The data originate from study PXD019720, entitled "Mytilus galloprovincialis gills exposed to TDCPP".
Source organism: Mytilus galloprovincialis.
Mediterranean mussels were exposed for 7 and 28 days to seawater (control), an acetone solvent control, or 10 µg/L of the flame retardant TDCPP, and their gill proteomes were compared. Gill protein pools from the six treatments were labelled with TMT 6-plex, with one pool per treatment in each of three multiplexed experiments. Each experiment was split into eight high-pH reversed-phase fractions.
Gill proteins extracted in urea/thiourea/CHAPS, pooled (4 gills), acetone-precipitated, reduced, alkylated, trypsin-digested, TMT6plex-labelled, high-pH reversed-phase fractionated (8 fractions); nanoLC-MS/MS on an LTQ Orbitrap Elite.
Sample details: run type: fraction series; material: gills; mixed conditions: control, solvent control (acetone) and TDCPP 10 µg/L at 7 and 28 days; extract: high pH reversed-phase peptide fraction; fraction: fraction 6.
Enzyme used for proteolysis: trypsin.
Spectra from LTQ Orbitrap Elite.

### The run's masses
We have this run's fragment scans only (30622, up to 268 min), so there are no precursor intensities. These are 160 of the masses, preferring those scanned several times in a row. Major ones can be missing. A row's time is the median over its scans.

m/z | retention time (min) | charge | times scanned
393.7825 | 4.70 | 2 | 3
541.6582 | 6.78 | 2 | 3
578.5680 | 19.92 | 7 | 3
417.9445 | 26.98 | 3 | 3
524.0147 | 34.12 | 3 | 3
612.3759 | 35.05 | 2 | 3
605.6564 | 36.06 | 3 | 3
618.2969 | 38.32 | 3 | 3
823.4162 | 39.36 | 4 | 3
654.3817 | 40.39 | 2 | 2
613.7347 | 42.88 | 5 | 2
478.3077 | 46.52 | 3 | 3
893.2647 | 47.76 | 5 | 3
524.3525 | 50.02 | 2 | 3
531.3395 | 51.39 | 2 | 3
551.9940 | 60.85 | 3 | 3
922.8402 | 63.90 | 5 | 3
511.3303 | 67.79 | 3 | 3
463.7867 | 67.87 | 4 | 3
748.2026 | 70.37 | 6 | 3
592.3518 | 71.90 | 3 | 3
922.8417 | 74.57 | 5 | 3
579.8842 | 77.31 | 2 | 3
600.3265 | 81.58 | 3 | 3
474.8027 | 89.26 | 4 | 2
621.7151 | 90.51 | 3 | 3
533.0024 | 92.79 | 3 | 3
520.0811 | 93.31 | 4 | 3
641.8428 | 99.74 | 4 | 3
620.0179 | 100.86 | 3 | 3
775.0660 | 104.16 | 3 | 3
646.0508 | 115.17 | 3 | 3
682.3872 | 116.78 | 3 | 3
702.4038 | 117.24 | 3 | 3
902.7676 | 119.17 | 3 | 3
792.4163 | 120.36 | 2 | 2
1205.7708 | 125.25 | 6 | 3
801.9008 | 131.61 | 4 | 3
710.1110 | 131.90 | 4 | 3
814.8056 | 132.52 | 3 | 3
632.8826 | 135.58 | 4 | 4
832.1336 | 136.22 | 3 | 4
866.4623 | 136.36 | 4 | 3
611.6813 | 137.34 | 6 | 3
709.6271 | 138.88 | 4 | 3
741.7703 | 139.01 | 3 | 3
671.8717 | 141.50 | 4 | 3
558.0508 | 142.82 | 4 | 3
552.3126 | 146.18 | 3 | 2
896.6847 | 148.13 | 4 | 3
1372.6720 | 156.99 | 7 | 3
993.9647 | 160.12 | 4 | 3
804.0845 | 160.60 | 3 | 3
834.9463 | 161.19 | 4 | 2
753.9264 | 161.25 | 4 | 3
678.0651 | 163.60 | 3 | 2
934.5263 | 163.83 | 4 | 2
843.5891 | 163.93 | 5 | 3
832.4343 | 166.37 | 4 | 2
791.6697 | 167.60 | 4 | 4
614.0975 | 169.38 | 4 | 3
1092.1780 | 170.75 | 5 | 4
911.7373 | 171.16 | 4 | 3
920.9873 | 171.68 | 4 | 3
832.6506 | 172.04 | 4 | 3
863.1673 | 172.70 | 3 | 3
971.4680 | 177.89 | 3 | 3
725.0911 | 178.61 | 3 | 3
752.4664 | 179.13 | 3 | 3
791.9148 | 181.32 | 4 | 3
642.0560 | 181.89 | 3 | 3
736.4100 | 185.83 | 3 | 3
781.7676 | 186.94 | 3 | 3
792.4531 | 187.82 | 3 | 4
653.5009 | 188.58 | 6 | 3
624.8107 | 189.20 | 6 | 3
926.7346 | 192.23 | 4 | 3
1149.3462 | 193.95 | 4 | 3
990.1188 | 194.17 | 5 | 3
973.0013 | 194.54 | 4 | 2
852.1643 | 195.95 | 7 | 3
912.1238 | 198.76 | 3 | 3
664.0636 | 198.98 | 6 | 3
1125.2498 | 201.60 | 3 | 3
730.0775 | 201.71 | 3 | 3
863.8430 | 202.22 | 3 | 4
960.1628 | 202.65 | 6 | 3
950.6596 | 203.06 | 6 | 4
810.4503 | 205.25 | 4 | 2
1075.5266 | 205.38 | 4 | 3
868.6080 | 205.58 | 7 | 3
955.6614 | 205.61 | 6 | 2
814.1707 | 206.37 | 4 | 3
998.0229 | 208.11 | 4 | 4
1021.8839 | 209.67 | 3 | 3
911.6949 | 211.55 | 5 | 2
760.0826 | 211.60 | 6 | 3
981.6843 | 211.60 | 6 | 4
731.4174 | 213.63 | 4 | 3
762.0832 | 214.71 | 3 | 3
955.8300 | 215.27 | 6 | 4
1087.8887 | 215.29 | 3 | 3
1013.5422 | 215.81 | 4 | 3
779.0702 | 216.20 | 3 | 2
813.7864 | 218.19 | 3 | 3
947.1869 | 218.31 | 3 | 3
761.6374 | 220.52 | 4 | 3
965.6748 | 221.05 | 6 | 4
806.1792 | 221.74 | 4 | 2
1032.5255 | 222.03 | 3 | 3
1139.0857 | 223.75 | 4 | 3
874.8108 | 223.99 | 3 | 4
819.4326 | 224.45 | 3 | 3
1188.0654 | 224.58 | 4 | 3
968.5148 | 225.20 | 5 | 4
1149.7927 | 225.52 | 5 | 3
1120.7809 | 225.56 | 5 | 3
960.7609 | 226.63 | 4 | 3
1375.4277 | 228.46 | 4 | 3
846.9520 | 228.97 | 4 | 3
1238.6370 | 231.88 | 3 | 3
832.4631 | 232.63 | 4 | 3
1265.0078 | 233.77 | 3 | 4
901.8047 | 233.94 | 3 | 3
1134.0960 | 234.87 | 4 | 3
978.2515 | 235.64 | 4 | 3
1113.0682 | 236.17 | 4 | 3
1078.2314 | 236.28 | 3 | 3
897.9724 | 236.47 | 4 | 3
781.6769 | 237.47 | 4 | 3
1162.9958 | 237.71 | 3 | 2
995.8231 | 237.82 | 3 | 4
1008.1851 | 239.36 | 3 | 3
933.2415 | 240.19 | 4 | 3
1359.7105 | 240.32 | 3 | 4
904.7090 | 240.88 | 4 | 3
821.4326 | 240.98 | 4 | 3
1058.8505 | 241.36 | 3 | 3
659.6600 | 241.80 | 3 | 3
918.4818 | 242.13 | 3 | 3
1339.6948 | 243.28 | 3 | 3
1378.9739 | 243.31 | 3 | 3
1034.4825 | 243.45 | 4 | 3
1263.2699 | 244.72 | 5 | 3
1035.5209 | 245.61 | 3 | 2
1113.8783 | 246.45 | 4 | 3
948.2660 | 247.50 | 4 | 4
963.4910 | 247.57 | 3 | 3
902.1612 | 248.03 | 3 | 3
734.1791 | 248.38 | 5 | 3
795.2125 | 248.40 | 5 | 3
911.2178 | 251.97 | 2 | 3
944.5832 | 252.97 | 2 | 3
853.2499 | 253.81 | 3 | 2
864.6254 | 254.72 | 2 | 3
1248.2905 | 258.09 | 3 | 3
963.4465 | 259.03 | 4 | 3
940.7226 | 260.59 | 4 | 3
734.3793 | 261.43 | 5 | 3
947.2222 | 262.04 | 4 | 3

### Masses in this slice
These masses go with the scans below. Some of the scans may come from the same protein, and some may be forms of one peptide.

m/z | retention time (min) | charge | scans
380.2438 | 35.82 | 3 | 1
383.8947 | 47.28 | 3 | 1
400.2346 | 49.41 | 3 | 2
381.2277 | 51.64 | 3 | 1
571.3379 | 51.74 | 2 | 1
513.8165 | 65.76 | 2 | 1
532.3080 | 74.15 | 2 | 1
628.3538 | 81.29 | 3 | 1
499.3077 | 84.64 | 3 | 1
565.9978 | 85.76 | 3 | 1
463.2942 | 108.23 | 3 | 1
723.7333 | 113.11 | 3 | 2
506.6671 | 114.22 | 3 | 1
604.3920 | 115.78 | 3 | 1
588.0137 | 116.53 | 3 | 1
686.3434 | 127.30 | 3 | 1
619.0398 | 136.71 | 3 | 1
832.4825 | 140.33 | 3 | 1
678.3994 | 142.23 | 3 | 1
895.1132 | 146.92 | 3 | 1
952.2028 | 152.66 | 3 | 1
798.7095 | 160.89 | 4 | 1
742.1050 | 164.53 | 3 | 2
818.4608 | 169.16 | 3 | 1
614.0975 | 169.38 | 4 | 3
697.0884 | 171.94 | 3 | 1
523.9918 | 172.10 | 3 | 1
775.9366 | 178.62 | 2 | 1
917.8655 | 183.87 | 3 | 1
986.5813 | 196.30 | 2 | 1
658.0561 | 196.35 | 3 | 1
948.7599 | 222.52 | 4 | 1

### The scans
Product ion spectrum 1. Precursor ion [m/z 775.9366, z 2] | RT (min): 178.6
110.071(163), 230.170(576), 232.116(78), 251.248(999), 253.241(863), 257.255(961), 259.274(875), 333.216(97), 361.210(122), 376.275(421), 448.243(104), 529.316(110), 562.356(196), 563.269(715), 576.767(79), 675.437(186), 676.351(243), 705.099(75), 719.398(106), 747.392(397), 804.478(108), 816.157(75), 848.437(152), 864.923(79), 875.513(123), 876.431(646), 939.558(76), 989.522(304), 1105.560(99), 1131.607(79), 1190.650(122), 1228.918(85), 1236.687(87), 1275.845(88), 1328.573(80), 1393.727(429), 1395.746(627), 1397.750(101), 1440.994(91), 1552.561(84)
Annotation: y1 at 376.275; y2 at 562.356; y3 at 675.437; y4 at 804.478; y5 at 875.513; y8 at 1190.650; b1 at 361.210; b2 at 448.243; b3 at 563.269; b4 at 676.351; b5 at 747.392; b6 at 876.431; b7 at 989.522; a1 at 333.216; a5 at 719.398; a6 at 848.437; intact tag at 230.170
Peptide: [+229.1629]-MSDLAELWK[+229.1629]
Posterior probability: 99%

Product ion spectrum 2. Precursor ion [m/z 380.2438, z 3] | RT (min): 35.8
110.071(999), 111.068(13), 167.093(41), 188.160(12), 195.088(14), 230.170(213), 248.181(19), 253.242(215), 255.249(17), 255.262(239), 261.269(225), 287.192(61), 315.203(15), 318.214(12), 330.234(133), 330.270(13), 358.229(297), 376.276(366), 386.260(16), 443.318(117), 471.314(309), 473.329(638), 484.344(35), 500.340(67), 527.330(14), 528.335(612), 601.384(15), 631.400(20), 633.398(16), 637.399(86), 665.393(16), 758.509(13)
Annotation: y1 at 376.276; y2 at 473.329; b1 at 287.192; b2 at 358.229; b3 at 471.314; b4 at 528.335; b5 at 665.393; a2 at 330.234; a3 at 443.318; a4 at 500.340; a5 at 637.399; int(GH-CO) at 167.093; int(GH) at 195.088; imm H at 110.071; intact tag at 230.170
Peptide: [+229.1629]-GALGHPK[+229.1629] with an M+1 precursor
Posterior probability: 99%

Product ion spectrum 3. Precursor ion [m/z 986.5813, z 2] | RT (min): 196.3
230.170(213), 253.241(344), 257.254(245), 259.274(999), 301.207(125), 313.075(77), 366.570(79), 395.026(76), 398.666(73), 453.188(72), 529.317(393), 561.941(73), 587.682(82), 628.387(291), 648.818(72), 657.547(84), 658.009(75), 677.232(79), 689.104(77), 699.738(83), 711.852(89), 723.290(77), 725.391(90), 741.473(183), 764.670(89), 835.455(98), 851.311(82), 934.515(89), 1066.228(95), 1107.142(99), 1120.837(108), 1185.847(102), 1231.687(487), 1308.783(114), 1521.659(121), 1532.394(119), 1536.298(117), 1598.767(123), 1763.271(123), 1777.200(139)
Annotation: y5 at 835.455; y6 at 934.515; y9 at 1231.687; b1 at 301.207; b3 at 529.317; b4 at 628.387; b5 at 741.473; intact tag at 230.170
Peptide: [+229.1629]-ALDVLPSLVC[+57.0215]GELK[+229.1629]
Posterior probability: 90%

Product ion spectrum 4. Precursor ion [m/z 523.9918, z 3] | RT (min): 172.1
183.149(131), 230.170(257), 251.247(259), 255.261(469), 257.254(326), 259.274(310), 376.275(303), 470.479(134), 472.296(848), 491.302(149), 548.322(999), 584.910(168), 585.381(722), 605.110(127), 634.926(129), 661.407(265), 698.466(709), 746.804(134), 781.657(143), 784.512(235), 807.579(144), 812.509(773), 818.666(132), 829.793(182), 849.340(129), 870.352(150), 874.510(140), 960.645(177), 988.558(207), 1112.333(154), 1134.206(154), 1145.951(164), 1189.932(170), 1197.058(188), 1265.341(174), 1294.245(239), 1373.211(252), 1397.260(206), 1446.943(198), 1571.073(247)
Annotation: y1 at 376.275; y2 at 491.302; y3 at 548.322; y4 at 661.407; b2 at 472.296; b3 at 585.381; b4 at 698.466; b5 at 812.509; a5 at 784.512; intact tag at 230.170
Peptide: [+229.1629]-IELLNPLGDK[+229.1629]
Posterior probability: 99%

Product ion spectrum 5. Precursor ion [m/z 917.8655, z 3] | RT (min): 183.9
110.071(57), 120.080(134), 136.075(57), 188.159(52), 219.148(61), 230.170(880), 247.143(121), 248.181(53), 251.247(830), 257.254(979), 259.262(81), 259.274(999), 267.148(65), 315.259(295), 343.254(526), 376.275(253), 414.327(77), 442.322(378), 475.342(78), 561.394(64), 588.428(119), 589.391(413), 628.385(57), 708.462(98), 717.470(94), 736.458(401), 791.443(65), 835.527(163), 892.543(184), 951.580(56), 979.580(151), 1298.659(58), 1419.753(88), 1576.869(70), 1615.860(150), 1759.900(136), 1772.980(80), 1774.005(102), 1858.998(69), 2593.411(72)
Annotation: y1 at 376.275; y2 at 475.342; y3 at 588.428; y4 at 717.470; y9 at 1576.869; b1 at 343.254; b2 at 442.322; b3 at 589.391; b4 at 736.458; b5 at 835.527; b6 at 892.543; b7 at 979.580; a1 at 315.259; a2 at 414.327; a3 at 561.394; a4 at 708.462; a7 at 951.580; int(VF-CO) at 219.148; int(VF) at 247.143; imm F at 120.080; intact tag at 230.170
Peptide: [+229.1629]-IVFFVGSPVEDEEK[+229.1629]ELVK[+229.1629]
Posterior probability: 99%

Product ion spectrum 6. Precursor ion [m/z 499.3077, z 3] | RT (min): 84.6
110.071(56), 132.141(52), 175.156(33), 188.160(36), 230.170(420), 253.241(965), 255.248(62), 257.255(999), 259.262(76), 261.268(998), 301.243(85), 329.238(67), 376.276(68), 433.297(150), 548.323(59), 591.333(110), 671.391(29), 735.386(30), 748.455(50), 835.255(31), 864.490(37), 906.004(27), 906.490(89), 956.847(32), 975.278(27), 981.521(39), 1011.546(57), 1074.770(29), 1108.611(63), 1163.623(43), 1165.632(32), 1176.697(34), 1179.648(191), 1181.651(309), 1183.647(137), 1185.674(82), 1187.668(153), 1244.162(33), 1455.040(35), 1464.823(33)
Annotation: y1 at 376.276; y2 at 433.297; y3 at 548.323; b1 at 329.238; b3 at 591.333; a1 at 301.243; prec(2+) at 748.455; intact tag at 230.170
Peptide: [+229.1629]-VFDK[+229.1629]DGK[+229.1629]
Posterior probability: 75%

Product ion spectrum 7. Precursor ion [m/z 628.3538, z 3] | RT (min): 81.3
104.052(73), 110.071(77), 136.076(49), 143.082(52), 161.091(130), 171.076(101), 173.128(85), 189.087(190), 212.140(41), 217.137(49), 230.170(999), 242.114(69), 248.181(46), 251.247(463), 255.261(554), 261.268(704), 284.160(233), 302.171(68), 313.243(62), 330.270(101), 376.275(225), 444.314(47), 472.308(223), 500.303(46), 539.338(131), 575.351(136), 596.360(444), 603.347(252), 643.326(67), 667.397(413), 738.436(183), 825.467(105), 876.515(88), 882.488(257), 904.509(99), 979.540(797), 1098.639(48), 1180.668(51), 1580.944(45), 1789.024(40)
Annotation: y1 at 376.275; y2 at 539.338; y3 at 596.360; y4 at 667.397; y5 at 738.436; y6 at 825.467; y7 at 882.488; y8 at 979.540; b2 at 189.087; b3 at 302.171; b6 at 904.509; b2-H2O at 171.076; b3-H2O at 284.160; a2 at 161.091; a6 at 876.515; int(AA) at 143.082; int(PGS) at 242.114; int(NK[+229.1629]-CO) at 444.314; int(NK[+229.1629]) at 472.308; int(MNK[+229.1629]) at 603.347; imm M at 104.052; imm Y at 136.076; intact tag at 230.170
Peptide: TSLMNK[+229.1629]PGSAAGYK[+229.1629]
Posterior probability: 99%

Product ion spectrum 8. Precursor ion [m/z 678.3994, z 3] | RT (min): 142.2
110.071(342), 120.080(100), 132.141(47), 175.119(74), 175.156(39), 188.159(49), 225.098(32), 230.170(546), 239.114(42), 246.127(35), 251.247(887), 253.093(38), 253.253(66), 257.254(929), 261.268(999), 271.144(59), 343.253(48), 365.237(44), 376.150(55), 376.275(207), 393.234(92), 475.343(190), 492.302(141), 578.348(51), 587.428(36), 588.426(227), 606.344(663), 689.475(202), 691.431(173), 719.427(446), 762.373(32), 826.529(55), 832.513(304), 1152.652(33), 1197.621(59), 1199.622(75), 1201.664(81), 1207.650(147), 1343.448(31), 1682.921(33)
Annotation: y1 at 376.275; y2 at 475.343; y3 at 588.426; y4 at 689.475; y5 at 826.529; y8 at 1201.664; b1 at 393.234; b2 at 492.302; b3 at 606.344; b4 at 719.427; b5 at 832.513; b8 at 1207.650; a1 at 365.237; a3 at 578.348; a4 at 691.431; int(DH-CO) at 225.098; int(HT) at 239.114; int(DH) at 253.093; int(PYD) at 376.150; imm H at 110.071; intact tag at 230.170
Peptide: [+229.1629]-YVNILPYDHTIVK[+229.1629]
Posterior probability: 99%

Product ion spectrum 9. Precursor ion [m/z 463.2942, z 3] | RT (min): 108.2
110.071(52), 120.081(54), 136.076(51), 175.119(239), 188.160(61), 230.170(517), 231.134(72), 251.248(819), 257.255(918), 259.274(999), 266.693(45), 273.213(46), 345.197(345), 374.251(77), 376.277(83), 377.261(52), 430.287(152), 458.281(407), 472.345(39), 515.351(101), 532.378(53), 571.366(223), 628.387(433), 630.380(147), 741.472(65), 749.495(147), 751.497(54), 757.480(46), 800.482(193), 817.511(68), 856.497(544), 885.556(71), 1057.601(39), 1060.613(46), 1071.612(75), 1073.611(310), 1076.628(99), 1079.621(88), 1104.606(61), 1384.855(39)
Annotation: y1 at 175.119; y2 at 532.378; y2(2+) at 266.693; y5 at 817.511; b1 at 345.197; b2 at 458.281; b3 at 571.366; b4 at 628.387; b5 at 741.472; b6 at 856.497; y2-NH3 at 515.351; y3-NH3 at 630.380; y5-NH3 at 800.482; a2 at 430.287; intact tag at 230.170
Peptide: [+229.1629]-DLLGLDK[+229.1629]R
Posterior probability: 99%

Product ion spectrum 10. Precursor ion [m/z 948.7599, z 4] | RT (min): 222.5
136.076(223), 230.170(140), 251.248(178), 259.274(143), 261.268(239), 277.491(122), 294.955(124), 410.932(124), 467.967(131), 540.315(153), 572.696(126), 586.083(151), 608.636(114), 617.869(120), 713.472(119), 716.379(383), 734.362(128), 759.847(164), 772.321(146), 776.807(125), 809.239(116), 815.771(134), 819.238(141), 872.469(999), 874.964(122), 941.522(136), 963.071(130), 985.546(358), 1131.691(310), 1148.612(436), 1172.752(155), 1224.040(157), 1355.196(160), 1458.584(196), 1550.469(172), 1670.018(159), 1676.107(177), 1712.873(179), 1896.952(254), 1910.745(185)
Annotation: y8 at 1131.691; b5 at 716.379; b7 at 872.469; b8 at 985.546; b9 at 1148.612; imm Y at 136.076; intact tag at 230.170
Peptide: [+229.1629]-NLDSGVGLYAC[+57.0215]DPEAYTTFK[+229.1629]PLFDAVIK[+229.1629]
Posterior probability: 60%

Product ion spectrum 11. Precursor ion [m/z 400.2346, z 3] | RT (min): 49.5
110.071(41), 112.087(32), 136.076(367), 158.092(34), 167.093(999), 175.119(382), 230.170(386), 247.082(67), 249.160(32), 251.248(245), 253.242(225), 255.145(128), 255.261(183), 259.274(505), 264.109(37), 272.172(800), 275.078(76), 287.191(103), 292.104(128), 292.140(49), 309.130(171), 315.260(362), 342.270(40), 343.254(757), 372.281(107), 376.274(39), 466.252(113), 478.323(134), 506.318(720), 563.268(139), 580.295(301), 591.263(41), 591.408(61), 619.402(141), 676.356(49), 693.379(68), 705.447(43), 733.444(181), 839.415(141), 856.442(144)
Annotation: y1 at 175.119; y2 at 272.172; y3 at 466.252; y4 at 580.295; y5 at 693.379; y6 at 856.442; b1 at 343.254; b2 at 506.318; b3 at 619.402; b4 at 733.444; y1-NH3 at 158.092; y2-NH3 at 255.145; y4-NH3 at 563.268; y5-NH3 at 676.356; y6-NH3 at 839.415; a1 at 315.260; a2 at 478.323; a3 at 591.408; a4 at 705.447; int(H[+57.0215]P) at 292.140; int(NH[+57.0215]) at 309.130; imm H at 110.071; imm R-NH3 at 112.087; imm Y at 136.076; intact tag at 230.170
Peptide: [+229.1629]-IYINH[+57.0215]PR
Posterior probability: 90%

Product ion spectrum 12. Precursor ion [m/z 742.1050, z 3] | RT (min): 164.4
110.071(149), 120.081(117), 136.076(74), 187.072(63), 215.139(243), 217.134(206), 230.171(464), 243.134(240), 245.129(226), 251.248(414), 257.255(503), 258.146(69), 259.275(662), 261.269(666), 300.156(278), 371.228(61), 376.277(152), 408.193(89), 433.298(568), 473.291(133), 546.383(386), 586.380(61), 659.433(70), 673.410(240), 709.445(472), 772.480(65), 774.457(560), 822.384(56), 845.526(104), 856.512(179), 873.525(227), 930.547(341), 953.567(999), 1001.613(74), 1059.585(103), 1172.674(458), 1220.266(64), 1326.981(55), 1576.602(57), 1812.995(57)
Annotation: y1 at 376.277; y2 at 433.298; y3 at 546.383; y4 at 709.445; y5 at 856.512; y6 at 953.567; b2 at 243.134; b3 at 300.156; b9 at 1172.674; a2 at 215.139; int(EG) at 187.072; int(PF-CO) at 217.134; int(PF) at 245.129; int(GVT) at 258.146; int(PFY) at 408.193; int(K[+229.1629]D) at 473.291; int(LK[+229.1629]D) at 586.380; int(TSLK[+229.1629]) at 659.433; int(SLK[+229.1629]D) at 673.410; imm F at 120.081; imm Y at 136.076; intact tag at 230.171
Peptide: IEGVTSLK[+229.1629]DVPFYLGK[+229.1629]
Posterior probability: 99%

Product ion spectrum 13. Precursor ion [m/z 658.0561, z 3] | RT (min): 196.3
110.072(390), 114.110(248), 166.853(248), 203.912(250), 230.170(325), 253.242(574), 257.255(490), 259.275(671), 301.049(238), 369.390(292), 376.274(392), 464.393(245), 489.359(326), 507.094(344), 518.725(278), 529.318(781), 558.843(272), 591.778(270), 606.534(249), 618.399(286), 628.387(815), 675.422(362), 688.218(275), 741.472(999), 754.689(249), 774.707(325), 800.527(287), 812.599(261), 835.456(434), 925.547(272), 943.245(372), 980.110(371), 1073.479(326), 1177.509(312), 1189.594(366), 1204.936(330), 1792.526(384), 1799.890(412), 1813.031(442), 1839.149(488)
The same neutral mass as scan 3, at another charge and at about the same time. Shared peaks include scan 3's b3, b4, b5 and y5.
Annotation: y1 at 376.274; y2 at 489.359; y3 at 618.399; y4 at 675.422; y5 at 835.456; b3 at 529.318; b4 at 628.387; b5 at 741.472; b7 at 925.547; intact tag at 230.170
Peptide: [+229.1629]-ALDVLPSLVC[+57.0215]GELK[+229.1629]
Posterior probability: 99%

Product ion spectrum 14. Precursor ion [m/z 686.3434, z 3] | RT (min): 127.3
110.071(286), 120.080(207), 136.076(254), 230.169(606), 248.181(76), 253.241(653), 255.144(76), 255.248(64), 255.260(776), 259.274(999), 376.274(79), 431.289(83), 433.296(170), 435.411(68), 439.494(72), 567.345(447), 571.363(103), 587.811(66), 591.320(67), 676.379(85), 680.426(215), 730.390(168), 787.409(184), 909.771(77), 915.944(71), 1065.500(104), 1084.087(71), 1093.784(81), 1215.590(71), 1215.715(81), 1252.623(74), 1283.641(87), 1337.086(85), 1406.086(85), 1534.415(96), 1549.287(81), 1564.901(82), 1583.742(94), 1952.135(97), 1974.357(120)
Annotation: y5 at 591.320; b5 at 730.390; b6 at 787.409; b8 at 1065.500; y2-NH3 at 255.144; imm F at 120.080; imm Y at 136.076; intact tag at 230.169
Peptide: [+229.1629]-TNIGDGYDASSGVFTAPR
Posterior probability: 60%

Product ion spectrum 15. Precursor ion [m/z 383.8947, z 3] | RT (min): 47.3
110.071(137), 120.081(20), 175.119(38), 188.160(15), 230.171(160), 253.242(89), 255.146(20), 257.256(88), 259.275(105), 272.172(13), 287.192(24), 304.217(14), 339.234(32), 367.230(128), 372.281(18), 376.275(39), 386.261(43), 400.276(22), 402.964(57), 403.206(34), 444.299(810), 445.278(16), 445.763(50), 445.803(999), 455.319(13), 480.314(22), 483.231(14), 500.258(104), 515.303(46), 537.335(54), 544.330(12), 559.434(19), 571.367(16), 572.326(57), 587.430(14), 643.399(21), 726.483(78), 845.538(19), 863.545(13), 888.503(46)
Annotation: y1 at 175.119; y3 at 403.206; y4 at 500.258; b1 at 367.230; b2 at 480.314; b3 at 537.335; y4-NH3 at 483.231; a1 at 339.234; imm H at 110.071; intact tag at 230.171
Peptide: [+229.1629]-HLGIPNNR
Posterior probability: 99%

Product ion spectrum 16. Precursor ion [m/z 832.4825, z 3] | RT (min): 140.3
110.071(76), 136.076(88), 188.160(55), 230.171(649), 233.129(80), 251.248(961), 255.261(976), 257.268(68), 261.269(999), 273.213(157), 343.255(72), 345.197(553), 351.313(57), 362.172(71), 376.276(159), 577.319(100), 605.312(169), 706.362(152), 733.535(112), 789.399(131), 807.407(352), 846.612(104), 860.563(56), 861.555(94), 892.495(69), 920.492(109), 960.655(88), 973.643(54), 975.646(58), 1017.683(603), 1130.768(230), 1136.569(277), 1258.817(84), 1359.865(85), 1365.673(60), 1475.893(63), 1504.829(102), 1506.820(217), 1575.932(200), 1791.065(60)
Annotation: y1 at 376.276; y2 at 733.535; y3 at 846.612; y4 at 960.655; y5 at 1017.683; y6 at 1130.768; y7 at 1258.817; y8 at 1359.865; y10 at 1575.932; b1 at 345.197; b3 at 605.312; b4 at 706.362; b5 at 807.407; b6 at 920.492; b8 at 1136.569; b10 at 1365.673; b5-H2O at 789.399; a3 at 577.319; a6 at 892.495; int(PYT) at 362.172; imm Y at 136.076; intact tag at 230.171
Peptide: [+229.1629]-DPYTTLTDTQIGNLK[+229.1629]K[+229.1629]
Posterior probability: 99%

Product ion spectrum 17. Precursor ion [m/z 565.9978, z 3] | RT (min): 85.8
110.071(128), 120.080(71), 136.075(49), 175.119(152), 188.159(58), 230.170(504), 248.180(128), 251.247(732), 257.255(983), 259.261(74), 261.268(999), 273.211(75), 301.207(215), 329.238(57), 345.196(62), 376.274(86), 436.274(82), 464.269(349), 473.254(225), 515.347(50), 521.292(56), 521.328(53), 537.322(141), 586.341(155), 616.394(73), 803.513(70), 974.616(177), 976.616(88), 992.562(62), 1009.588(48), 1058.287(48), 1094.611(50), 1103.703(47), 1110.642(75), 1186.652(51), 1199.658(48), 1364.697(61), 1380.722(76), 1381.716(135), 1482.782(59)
Annotation: y1 at 175.119; y6 at 1009.588; y7 at 1110.642; b1 at 345.196; b2 at 473.254; b3 at 586.341; y2-NH3 at 515.347; y3-NH3 at 616.394; y6-NH3 at 992.562; imm F at 120.080; intact tag at 230.170
Peptide: [+229.1629]-DQITTQFTK[+229.1629]R
Posterior probability: 90%

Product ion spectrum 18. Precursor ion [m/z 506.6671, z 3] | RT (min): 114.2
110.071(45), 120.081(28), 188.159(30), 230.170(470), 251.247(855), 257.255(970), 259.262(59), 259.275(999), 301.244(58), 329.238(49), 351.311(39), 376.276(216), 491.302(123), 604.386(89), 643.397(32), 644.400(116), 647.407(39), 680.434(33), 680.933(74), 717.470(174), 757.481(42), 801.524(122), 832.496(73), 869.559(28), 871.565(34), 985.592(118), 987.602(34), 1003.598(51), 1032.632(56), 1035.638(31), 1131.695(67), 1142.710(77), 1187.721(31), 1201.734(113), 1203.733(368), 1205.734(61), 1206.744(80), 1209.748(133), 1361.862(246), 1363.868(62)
Annotation: y1 at 376.276; y2 at 491.302; y3 at 604.386; y4 at 717.470; y5 at 832.496; b1 at 329.238; b3 at 801.524; b6 at 1142.710; a1 at 301.244; intact tag at 230.170
Peptide: [+229.1629]-VK[+229.1629]DLLDK[+229.1629]
Posterior probability: 99%

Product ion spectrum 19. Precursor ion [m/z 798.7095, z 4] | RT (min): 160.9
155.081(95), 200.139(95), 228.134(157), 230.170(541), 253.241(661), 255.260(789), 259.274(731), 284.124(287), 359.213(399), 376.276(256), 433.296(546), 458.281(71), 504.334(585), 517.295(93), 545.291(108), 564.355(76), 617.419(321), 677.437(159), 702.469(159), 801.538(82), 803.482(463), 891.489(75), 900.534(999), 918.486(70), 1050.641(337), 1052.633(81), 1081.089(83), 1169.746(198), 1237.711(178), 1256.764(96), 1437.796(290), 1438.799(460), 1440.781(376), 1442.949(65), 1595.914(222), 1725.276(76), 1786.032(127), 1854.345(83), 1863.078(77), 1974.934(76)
Annotation: y1 at 376.276; y2 at 433.296; y3 at 504.334; y4 at 617.419; y6 at 803.482; y7 at 900.534; b2 at 458.281; int(PGE) at 284.124; intact tag at 230.170
Peptide: [+229.1629]-IDMLK[+229.1629]K[+229.1629]TEEAC[+57.0215]ATLPGELAGK[+229.1629]
Posterior probability: 90%

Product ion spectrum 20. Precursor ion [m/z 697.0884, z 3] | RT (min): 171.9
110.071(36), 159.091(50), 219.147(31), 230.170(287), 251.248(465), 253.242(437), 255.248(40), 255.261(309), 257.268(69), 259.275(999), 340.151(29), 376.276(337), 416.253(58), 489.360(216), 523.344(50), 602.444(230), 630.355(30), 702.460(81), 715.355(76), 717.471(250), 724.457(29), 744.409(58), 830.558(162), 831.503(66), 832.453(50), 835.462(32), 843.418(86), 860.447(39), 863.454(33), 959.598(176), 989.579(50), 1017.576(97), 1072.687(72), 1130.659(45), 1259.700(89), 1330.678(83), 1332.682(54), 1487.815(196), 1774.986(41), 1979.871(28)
Annotation: y1 at 376.276; y2 at 489.360; y3 at 602.444; y4 at 717.471; y5 at 830.558; y6 at 959.598; y7 at 1072.687; b2 at 702.460; b3 at 831.503; b3(2+) at 416.253; b4 at 1017.576; b5 at 1130.659; b6 at 1259.700; b6(2+) at 630.355; b8 at 1487.815; b8(2+) at 744.409; a4 at 989.579; imm W at 159.091; intact tag at 230.170
Peptide: [+229.1629]-K[+229.1629]DEWLELDLIK[+229.1629]
Posterior probability: 99%

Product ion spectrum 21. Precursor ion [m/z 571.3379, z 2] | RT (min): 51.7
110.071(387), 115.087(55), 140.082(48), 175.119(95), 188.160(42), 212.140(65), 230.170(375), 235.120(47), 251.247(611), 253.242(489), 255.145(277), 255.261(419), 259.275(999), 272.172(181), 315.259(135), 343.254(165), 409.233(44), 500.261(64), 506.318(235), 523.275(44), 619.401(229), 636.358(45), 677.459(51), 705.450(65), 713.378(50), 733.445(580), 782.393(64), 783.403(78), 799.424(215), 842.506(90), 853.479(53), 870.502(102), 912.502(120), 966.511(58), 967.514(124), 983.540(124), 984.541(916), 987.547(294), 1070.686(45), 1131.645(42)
Compared with scan 11, this peptide measures about 57.02 Da lighter. The peaks in common include that scan's b1, b2, b3, b4, y1 and y2. Moved by the same mass: that scan's y3 to 409.233, y4 to 523.275, y5 to 636.358, y6 to 799.424.
Annotation: y1 at 175.119; y2 at 272.172; y3 at 409.233; y4 at 523.275; y5 at 636.358; y6 at 799.424; b1 at 343.254; b2 at 506.318; b3 at 619.401; b4 at 733.445; b5 at 870.502; y2-NH3 at 255.145; y6-NH3 at 782.393; b5-NH3 at 853.479; a1 at 315.259; a4 at 705.450; a5 at 842.506; imm H at 110.071; intact tag at 230.170
Peptide: [+229.1629]-IYINHPR
Posterior probability: 99%

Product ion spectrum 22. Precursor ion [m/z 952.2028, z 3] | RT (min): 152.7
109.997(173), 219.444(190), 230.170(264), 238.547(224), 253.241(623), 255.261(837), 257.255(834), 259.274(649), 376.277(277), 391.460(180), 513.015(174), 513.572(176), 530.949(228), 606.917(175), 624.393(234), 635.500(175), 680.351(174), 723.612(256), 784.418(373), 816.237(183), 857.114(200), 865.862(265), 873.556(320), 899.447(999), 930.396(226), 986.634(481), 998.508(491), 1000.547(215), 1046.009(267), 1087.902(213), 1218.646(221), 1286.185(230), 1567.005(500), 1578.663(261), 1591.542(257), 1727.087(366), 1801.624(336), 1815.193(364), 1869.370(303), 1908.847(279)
Annotation: y1 at 376.277; y3 at 624.393; y4 at 784.418; y5 at 899.447; y6 at 998.508; b4 at 873.556; b5 at 986.634; intact tag at 230.170
Peptide: [+229.1629]-K[+229.1629]TGQLVSLSEQNLVDC[+57.0215]TFK[+229.1629]
Posterior probability: 90%

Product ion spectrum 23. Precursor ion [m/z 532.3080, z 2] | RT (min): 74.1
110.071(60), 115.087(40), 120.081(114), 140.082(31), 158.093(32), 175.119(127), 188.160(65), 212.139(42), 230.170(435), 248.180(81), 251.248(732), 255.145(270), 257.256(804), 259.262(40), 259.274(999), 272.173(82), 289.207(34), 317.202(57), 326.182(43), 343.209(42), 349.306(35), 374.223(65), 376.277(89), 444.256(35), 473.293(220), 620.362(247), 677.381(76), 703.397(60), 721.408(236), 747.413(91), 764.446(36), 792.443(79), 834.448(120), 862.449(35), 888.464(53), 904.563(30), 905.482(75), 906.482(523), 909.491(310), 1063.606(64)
Annotation: y1 at 175.119; y2 at 272.173; y3 at 343.209; y4 at 444.256; y7 at 747.413; b1 at 317.202; b2 at 374.223; b3 at 473.293; b4 at 620.362; b5 at 721.408; b6 at 792.443; y1-NH3 at 158.093; y2-NH3 at 255.145; y3-NH3 at 326.182; b5-H2O at 703.397; a1 at 289.207; a6 at 764.446; prec at 1063.606; imm F at 120.081; intact tag at 230.170
Peptide: [+229.1629]-SGVFTAPR
Posterior probability: 99%

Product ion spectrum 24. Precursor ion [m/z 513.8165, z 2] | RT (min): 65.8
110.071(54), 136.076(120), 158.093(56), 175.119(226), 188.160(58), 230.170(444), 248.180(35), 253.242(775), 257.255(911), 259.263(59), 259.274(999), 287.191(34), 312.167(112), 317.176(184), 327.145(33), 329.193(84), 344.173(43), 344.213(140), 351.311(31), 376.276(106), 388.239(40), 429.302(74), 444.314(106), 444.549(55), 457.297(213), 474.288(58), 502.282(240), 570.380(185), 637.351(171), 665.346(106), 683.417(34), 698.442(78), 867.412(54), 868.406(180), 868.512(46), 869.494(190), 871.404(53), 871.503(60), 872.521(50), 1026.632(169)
Annotation: y1 at 175.119; y3 at 329.193; y6 at 683.417; b1 at 344.213; b2 at 457.297; b3 at 570.380; b4 at 698.442; y1-NH3 at 158.093; y3-NH3 at 312.167; a2 at 429.302; prec at 1026.632; intact tag at 230.170
Peptide: [+229.1629]-NLIQPGR
Posterior probability: 95%

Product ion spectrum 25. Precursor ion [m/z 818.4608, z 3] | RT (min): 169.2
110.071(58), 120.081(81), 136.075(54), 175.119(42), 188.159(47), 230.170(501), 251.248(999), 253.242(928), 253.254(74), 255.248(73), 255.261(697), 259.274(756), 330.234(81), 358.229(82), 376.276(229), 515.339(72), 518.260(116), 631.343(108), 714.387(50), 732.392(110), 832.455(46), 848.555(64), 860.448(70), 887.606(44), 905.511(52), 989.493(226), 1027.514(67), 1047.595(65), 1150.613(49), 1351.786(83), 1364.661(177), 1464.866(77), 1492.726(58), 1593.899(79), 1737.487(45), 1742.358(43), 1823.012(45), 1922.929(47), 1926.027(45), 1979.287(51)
Annotation: y1 at 376.276; y3 at 848.555; y7 at 1351.786; y8 at 1464.866; y9 at 1593.899; y11 at 1823.012; b1 at 358.229; b2 at 518.260; b3 at 631.343; b4 at 732.392; b5 at 860.448; b6 at 989.493; b9 at 1364.661; b10 at 1492.726; b4-H2O at 714.387; a1 at 330.234; a5 at 832.455; imm F at 120.081; intact tag at 230.170
Peptide: [+229.1629]-QC[+57.0215]LTQELFDQLK[+229.1629]DK[+229.1629]
Posterior probability: 99%

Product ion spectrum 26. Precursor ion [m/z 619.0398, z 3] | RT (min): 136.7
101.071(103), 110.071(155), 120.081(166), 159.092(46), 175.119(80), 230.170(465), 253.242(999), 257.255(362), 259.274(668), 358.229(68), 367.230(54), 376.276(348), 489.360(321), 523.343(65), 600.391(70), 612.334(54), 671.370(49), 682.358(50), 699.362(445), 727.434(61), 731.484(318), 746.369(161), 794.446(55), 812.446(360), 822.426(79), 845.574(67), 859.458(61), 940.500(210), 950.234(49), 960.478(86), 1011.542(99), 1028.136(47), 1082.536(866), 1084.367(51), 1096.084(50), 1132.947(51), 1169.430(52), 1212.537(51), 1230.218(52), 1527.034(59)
Annotation: y1 at 376.276; y2 at 489.360; y4 at 731.484; b1 at 367.230; b4 at 612.334; b5 at 699.362; b6 at 812.446; b7 at 940.500; b8 at 1011.542; y3-H2O at 600.391; a5 at 671.370; imm Q at 101.071; imm H at 110.071; intact tag at 230.170
Peptide: [+229.1629]-HTSGSLQAILELK[+229.1629]
Posterior probability: 99%

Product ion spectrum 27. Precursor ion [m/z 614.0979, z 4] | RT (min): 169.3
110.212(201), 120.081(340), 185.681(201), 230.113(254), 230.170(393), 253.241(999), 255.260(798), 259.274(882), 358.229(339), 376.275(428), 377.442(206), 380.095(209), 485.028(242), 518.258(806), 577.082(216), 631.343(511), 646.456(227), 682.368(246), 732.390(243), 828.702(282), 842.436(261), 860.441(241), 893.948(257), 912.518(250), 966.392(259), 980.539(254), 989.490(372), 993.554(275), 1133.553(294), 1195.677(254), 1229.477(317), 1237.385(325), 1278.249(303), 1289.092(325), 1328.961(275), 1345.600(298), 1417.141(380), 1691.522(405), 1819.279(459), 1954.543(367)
The same neutral mass as scan 25, in a different charge state and at about the same time. Recurring here: scan 25's b1, b2, b3, b4, b5, b6 and y1.
Annotation: y1 at 376.275; b1 at 358.229; b2 at 518.258; b3 at 631.343; b4 at 732.390; b5 at 860.441; b6 at 989.490; b5-H2O at 842.436; imm F at 120.081; intact tag at 230.170
Peptide: [+229.1629]-QC[+57.0215]LTQELFDQLK[+229.1629]DK[+229.1629]
Posterior probability: 99%

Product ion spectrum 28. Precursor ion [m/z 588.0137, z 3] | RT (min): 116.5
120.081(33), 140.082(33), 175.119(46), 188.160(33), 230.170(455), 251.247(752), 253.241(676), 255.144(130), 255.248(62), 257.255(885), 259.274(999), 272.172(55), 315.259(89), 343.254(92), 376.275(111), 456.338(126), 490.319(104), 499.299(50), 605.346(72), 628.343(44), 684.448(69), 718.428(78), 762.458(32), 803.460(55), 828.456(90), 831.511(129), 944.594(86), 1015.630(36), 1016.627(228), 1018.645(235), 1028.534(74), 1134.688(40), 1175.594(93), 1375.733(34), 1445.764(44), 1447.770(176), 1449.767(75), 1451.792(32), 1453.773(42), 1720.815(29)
Annotation: y1 at 175.119; y2 at 272.172; y4 at 499.299; y5 at 628.343; y7 at 828.456; y9 at 1028.534; y10 at 1175.594; b6 at 1134.688; y2-NH3 at 255.144; imm F at 120.081; intact tag at 230.170
Peptide: [+229.1629]-K[+229.1629]FAESLENLPR
Posterior probability: 90%

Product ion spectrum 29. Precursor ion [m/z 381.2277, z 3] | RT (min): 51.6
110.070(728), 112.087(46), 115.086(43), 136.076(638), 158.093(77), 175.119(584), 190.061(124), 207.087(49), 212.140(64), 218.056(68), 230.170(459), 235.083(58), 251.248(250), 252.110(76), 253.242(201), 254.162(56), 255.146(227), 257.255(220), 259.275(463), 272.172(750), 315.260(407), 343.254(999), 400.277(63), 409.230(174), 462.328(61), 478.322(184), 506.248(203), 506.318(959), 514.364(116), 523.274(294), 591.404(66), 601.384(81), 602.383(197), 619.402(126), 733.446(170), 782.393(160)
The same neutral mass as scan 21, in a different charge state and at about the same time. Shared peaks include scan 21's b1, b2, b3, b4, y1, y2, y3 and y4.
Annotation: y1 at 175.119; y2 at 272.172; y3 at 409.230; y4 at 523.274; b1 at 343.254; b2 at 506.318; b3 at 619.402; b4 at 733.446; y1-NH3 at 158.093; y2-H2O at 254.162; y2-NH3 at 255.146; y4-NH3 at 506.248; y6-NH3 at 782.393; a1 at 315.260; a2 at 478.322; a3 at 591.404; int(NH) at 252.110; imm H at 110.070; imm R-NH3 at 112.087; imm Y at 136.076; intact tag at 230.170
Peptide: [+229.1629]-IYINHPR
Posterior probability: 99%

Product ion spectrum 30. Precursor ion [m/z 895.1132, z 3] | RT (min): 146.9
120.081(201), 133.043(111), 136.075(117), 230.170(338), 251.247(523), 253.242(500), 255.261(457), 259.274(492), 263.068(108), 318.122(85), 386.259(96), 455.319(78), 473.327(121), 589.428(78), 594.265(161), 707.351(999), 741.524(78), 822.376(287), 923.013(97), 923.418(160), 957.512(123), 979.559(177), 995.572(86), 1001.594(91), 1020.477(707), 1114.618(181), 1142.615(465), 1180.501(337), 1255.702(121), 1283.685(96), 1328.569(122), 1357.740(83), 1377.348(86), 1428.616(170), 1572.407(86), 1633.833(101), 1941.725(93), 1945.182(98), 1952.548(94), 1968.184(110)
Annotation: y5 at 594.265; y6 at 707.351; y7 at 822.376; y8 at 923.418; y9 at 1020.477; y10 at 1180.501; y12 at 1428.616; b5 at 979.559; b6 at 1142.615; b7 at 1255.702; y2-NH3 at 318.122; a6 at 1114.618; imm F at 120.081; imm C(cam) at 133.043; imm Y at 136.075; intact tag at 230.170
Peptide: [+229.1629]-K[+229.1629]DGYGYLTFC[+57.0215]PTN[+0.9840]LGTTC[+57.0215]R
Posterior probability: 99%

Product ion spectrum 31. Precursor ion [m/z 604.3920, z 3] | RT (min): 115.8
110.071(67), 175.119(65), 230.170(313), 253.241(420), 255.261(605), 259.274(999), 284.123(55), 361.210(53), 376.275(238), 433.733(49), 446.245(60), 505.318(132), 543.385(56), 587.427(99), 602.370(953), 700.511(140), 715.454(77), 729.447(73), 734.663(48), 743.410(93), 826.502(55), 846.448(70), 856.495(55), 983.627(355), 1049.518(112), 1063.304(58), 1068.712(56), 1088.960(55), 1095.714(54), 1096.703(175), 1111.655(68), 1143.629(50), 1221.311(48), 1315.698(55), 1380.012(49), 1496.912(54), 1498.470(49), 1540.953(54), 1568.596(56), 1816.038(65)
Annotation: y1 at 376.275; y2 at 505.318; y3 at 602.370; y4 at 715.454; y8 at 1111.655; b1 at 587.427; b2 at 700.511; b5 at 983.627; b6 at 1096.703; a6 at 1068.712; int(PGE) at 284.123; intact tag at 230.170
Peptide: [+229.1629]-K[+229.1629]LPGEIIPEK[+229.1629]
Posterior probability: 99%

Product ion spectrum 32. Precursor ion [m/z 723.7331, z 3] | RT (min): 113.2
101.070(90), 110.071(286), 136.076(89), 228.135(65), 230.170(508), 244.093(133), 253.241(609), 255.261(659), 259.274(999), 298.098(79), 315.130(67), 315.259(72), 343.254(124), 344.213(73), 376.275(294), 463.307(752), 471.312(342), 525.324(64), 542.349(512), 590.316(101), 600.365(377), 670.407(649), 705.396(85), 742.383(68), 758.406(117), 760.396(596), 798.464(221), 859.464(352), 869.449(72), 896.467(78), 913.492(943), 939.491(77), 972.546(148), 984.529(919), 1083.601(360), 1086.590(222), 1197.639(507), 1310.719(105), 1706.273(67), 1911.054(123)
Annotation: y1 at 376.275; y2 at 463.307; y3 at 600.365; y4 at 760.396; y5 at 859.464; y6 at 972.546; y7 at 1086.590; b1 at 343.254; b2 at 471.312; b3 at 542.349; b4 at 670.407; b5 at 798.464; b6 at 913.492; b7 at 984.529; b8 at 1083.601; b9 at 1197.639; b10 at 1310.719; y4-H2O at 742.383; b3-NH3 at 525.324; b6-NH3 at 896.467; a1 at 315.259; int(NL) at 228.135; int(QD) at 244.093; int(C[+57.0215]H) at 298.098; int(QDA) at 315.130; imm Q at 101.070; imm H at 110.071; intact tag at 230.170
Peptide: [+229.1629]-LQAQQDAVNLVC[+57.0215]HSK[+229.1629]
Posterior probability: 99%

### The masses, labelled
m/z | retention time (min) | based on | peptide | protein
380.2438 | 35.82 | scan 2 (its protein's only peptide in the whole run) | [+229.1629]-GALGHPK[+229.1629] with an M+1 precursor | NADH dehydrogenase (Ubiquinone) Fe-S protein 6 (A0A8B6BV15) (rests on one peptide)
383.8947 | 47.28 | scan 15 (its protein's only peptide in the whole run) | [+229.1629]-HLGIPNNR | Uncharacterized protein (A0A3L5TRJ4) (rests on one peptide)
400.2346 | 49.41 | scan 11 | [+229.1629]-IYINH[+57.0215]PR | MgC1q11
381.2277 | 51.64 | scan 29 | [+229.1629]-IYINHPR | MgC1q11
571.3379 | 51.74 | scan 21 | [+229.1629]-IYINHPR | MgC1q11
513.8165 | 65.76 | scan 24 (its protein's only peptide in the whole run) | [+229.1629]-NLIQPGR | Allantoate amidinohydrolase (A0A8B6HRT0) (rests on one peptide)
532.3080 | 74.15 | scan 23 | [+229.1629]-SGVFTAPR | MgC1q11
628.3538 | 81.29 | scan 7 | TSLMNK[+229.1629]PGSAAGYK[+229.1629] | Trifunctional enzyme subunit alpha, mitochondrial (A0A8B6CMG1)
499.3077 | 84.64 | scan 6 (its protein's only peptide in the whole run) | [+229.1629]-VFDK[+229.1629]DGK[+229.1629] (uncertain) | Sulfhydryl light chain (A0A8B6C1S6), if the peptide is right (rests on one peptide)
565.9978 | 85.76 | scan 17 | [+229.1629]-DQITTQFTK[+229.1629]R | Calcyclin-binding protein (A0A8B6CEY4)
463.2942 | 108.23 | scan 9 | [+229.1629]-DLLGLDK[+229.1629]R | Calcyclin-binding protein (A0A8B6CEY4)
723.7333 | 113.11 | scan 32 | [+229.1629]-LQAQQDAVNLVC[+57.0215]HSK[+229.1629] | 26S proteasome non-ATPase regulatory subunit 4 (A0A8B6FUD2)
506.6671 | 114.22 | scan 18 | [+229.1629]-VK[+229.1629]DLLDK[+229.1629] | UTP--glucose-1-phosphate uridylyltransferase (A0A8B6ET33)
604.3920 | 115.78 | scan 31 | [+229.1629]-K[+229.1629]LPGEIIPEK[+229.1629] | CS domain-containing protein (A0A8B6DIV7)
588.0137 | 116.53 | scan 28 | [+229.1629]-K[+229.1629]FAESLENLPR | T-complex protein 1 subunit theta (A0A8B6CDY5)
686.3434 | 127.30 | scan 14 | [+229.1629]-TNIGDGYDASSGVFTAPR (uncertain) | MgC1q11, if the peptide is right
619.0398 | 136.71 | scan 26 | [+229.1629]-HTSGSLQAILELK[+229.1629] | MgC1q11
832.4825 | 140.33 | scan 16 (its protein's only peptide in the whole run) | [+229.1629]-DPYTTLTDTQIGNLK[+229.1629]K[+229.1629] | Uncharacterized protein (A0A8B6BW23) (rests on one peptide)
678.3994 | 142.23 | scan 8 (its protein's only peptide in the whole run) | [+229.1629]-YVNILPYDHTIVK[+229.1629] | Tenascin (A0A8B6BGS1) (rests on one peptide)
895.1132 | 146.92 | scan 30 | [+229.1629]-K[+229.1629]DGYGYLTFC[+57.0215]PTN[+0.9840]LGTTC[+57.0215]R | Creatine kinase (A0A8B6G3F1)
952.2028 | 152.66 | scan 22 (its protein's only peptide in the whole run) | [+229.1629]-K[+229.1629]TGQLVSLSEQNLVDC[+57.0215]TFK[+229.1629] | Cathepsin L (A0A8B6EK66) (rests on one peptide)
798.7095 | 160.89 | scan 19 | [+229.1629]-IDMLK[+229.1629]K[+229.1629]TEEAC[+57.0215]ATLPGELAGK[+229.1629] | Creatine kinase (A0A8B6G3F1)
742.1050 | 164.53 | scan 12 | IEGVTSLK[+229.1629]DVPFYLGK[+229.1629] | Large ribosomal subunit protein eL33 (A0A8B6D618)
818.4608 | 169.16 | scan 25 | [+229.1629]-QC[+57.0215]LTQELFDQLK[+229.1629]DK[+229.1629] | Creatine kinase (A0A8B6G3F1)
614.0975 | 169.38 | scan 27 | [+229.1629]-QC[+57.0215]LTQELFDQLK[+229.1629]DK[+229.1629] | Creatine kinase (A0A8B6G3F1)
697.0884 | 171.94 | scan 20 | [+229.1629]-K[+229.1629]DEWLELDLIK[+229.1629] | MgC1q11
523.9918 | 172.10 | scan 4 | [+229.1629]-IELLNPLGDK[+229.1629] | Methylmalonyl-CoA epimerase, mitochondrial (A0A8B6GJD7)
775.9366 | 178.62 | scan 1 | [+229.1629]-MSDLAELWK[+229.1629] | Creatine kinase (A0A8B6G3F1)
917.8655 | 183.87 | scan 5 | [+229.1629]-IVFFVGSPVEDEEK[+229.1629]ELVK[+229.1629] | 26S proteasome non-ATPase regulatory subunit 4 (A0A8B6FUD2)
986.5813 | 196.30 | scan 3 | [+229.1629]-ALDVLPSLVC[+57.0215]GELK[+229.1629] | T-complex protein 1 subunit theta (A0A8B6CDY5)
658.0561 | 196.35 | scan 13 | [+229.1629]-ALDVLPSLVC[+57.0215]GELK[+229.1629] | T-complex protein 1 subunit theta (A0A8B6CDY5)
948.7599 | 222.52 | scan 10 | [+229.1629]-NLDSGVGLYAC[+57.0215]DPEAYTTFK[+229.1629]PLFDAVIK[+229.1629] (uncertain) | Creatine kinase (A0A8B6G3F1), if the peptide is right

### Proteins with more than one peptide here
- Scans 1, 19, 25, 27 and 30: 4 peptides of Creatine kinase (MGAL_10B039074, A0A8B6G3F1). These scans cover residues 1-9, 26-39, 143-163 and 259-277 of its 341 residues. Scan 10 may belong here too.
- Scans 3, 13 and 28: 2 peptides of T-complex protein 1 subunit theta (MGAL_10B079740, A0A8B6CDY5). These scans cover residues 139-152 and 440-450 of its 544 residues.
- Scans 5 and 32: 2 peptides of 26S proteasome non-ATPase regulatory subunit 4 (MGAL_10B053420, A0A8B6FUD2). These scans cover residues 26-40 and 108-125 of its 309 residues.
- Scans 9 and 17: 2 peptides of Calcyclin-binding protein (MGAL_10B089095, A0A8B6CEY4). These scans cover residues 29-36 and 101-110 of its 224 residues.
- Scans 11, 20, 21, 23, 26 and 29: 4 peptides of Putative C1q domain containing protein MgC1q11 (MgC1q11, F0V448). These scans cover residues 91-98, 113-123, 138-150 and 155-161 of its 179 residues. Scan 14 may belong here too.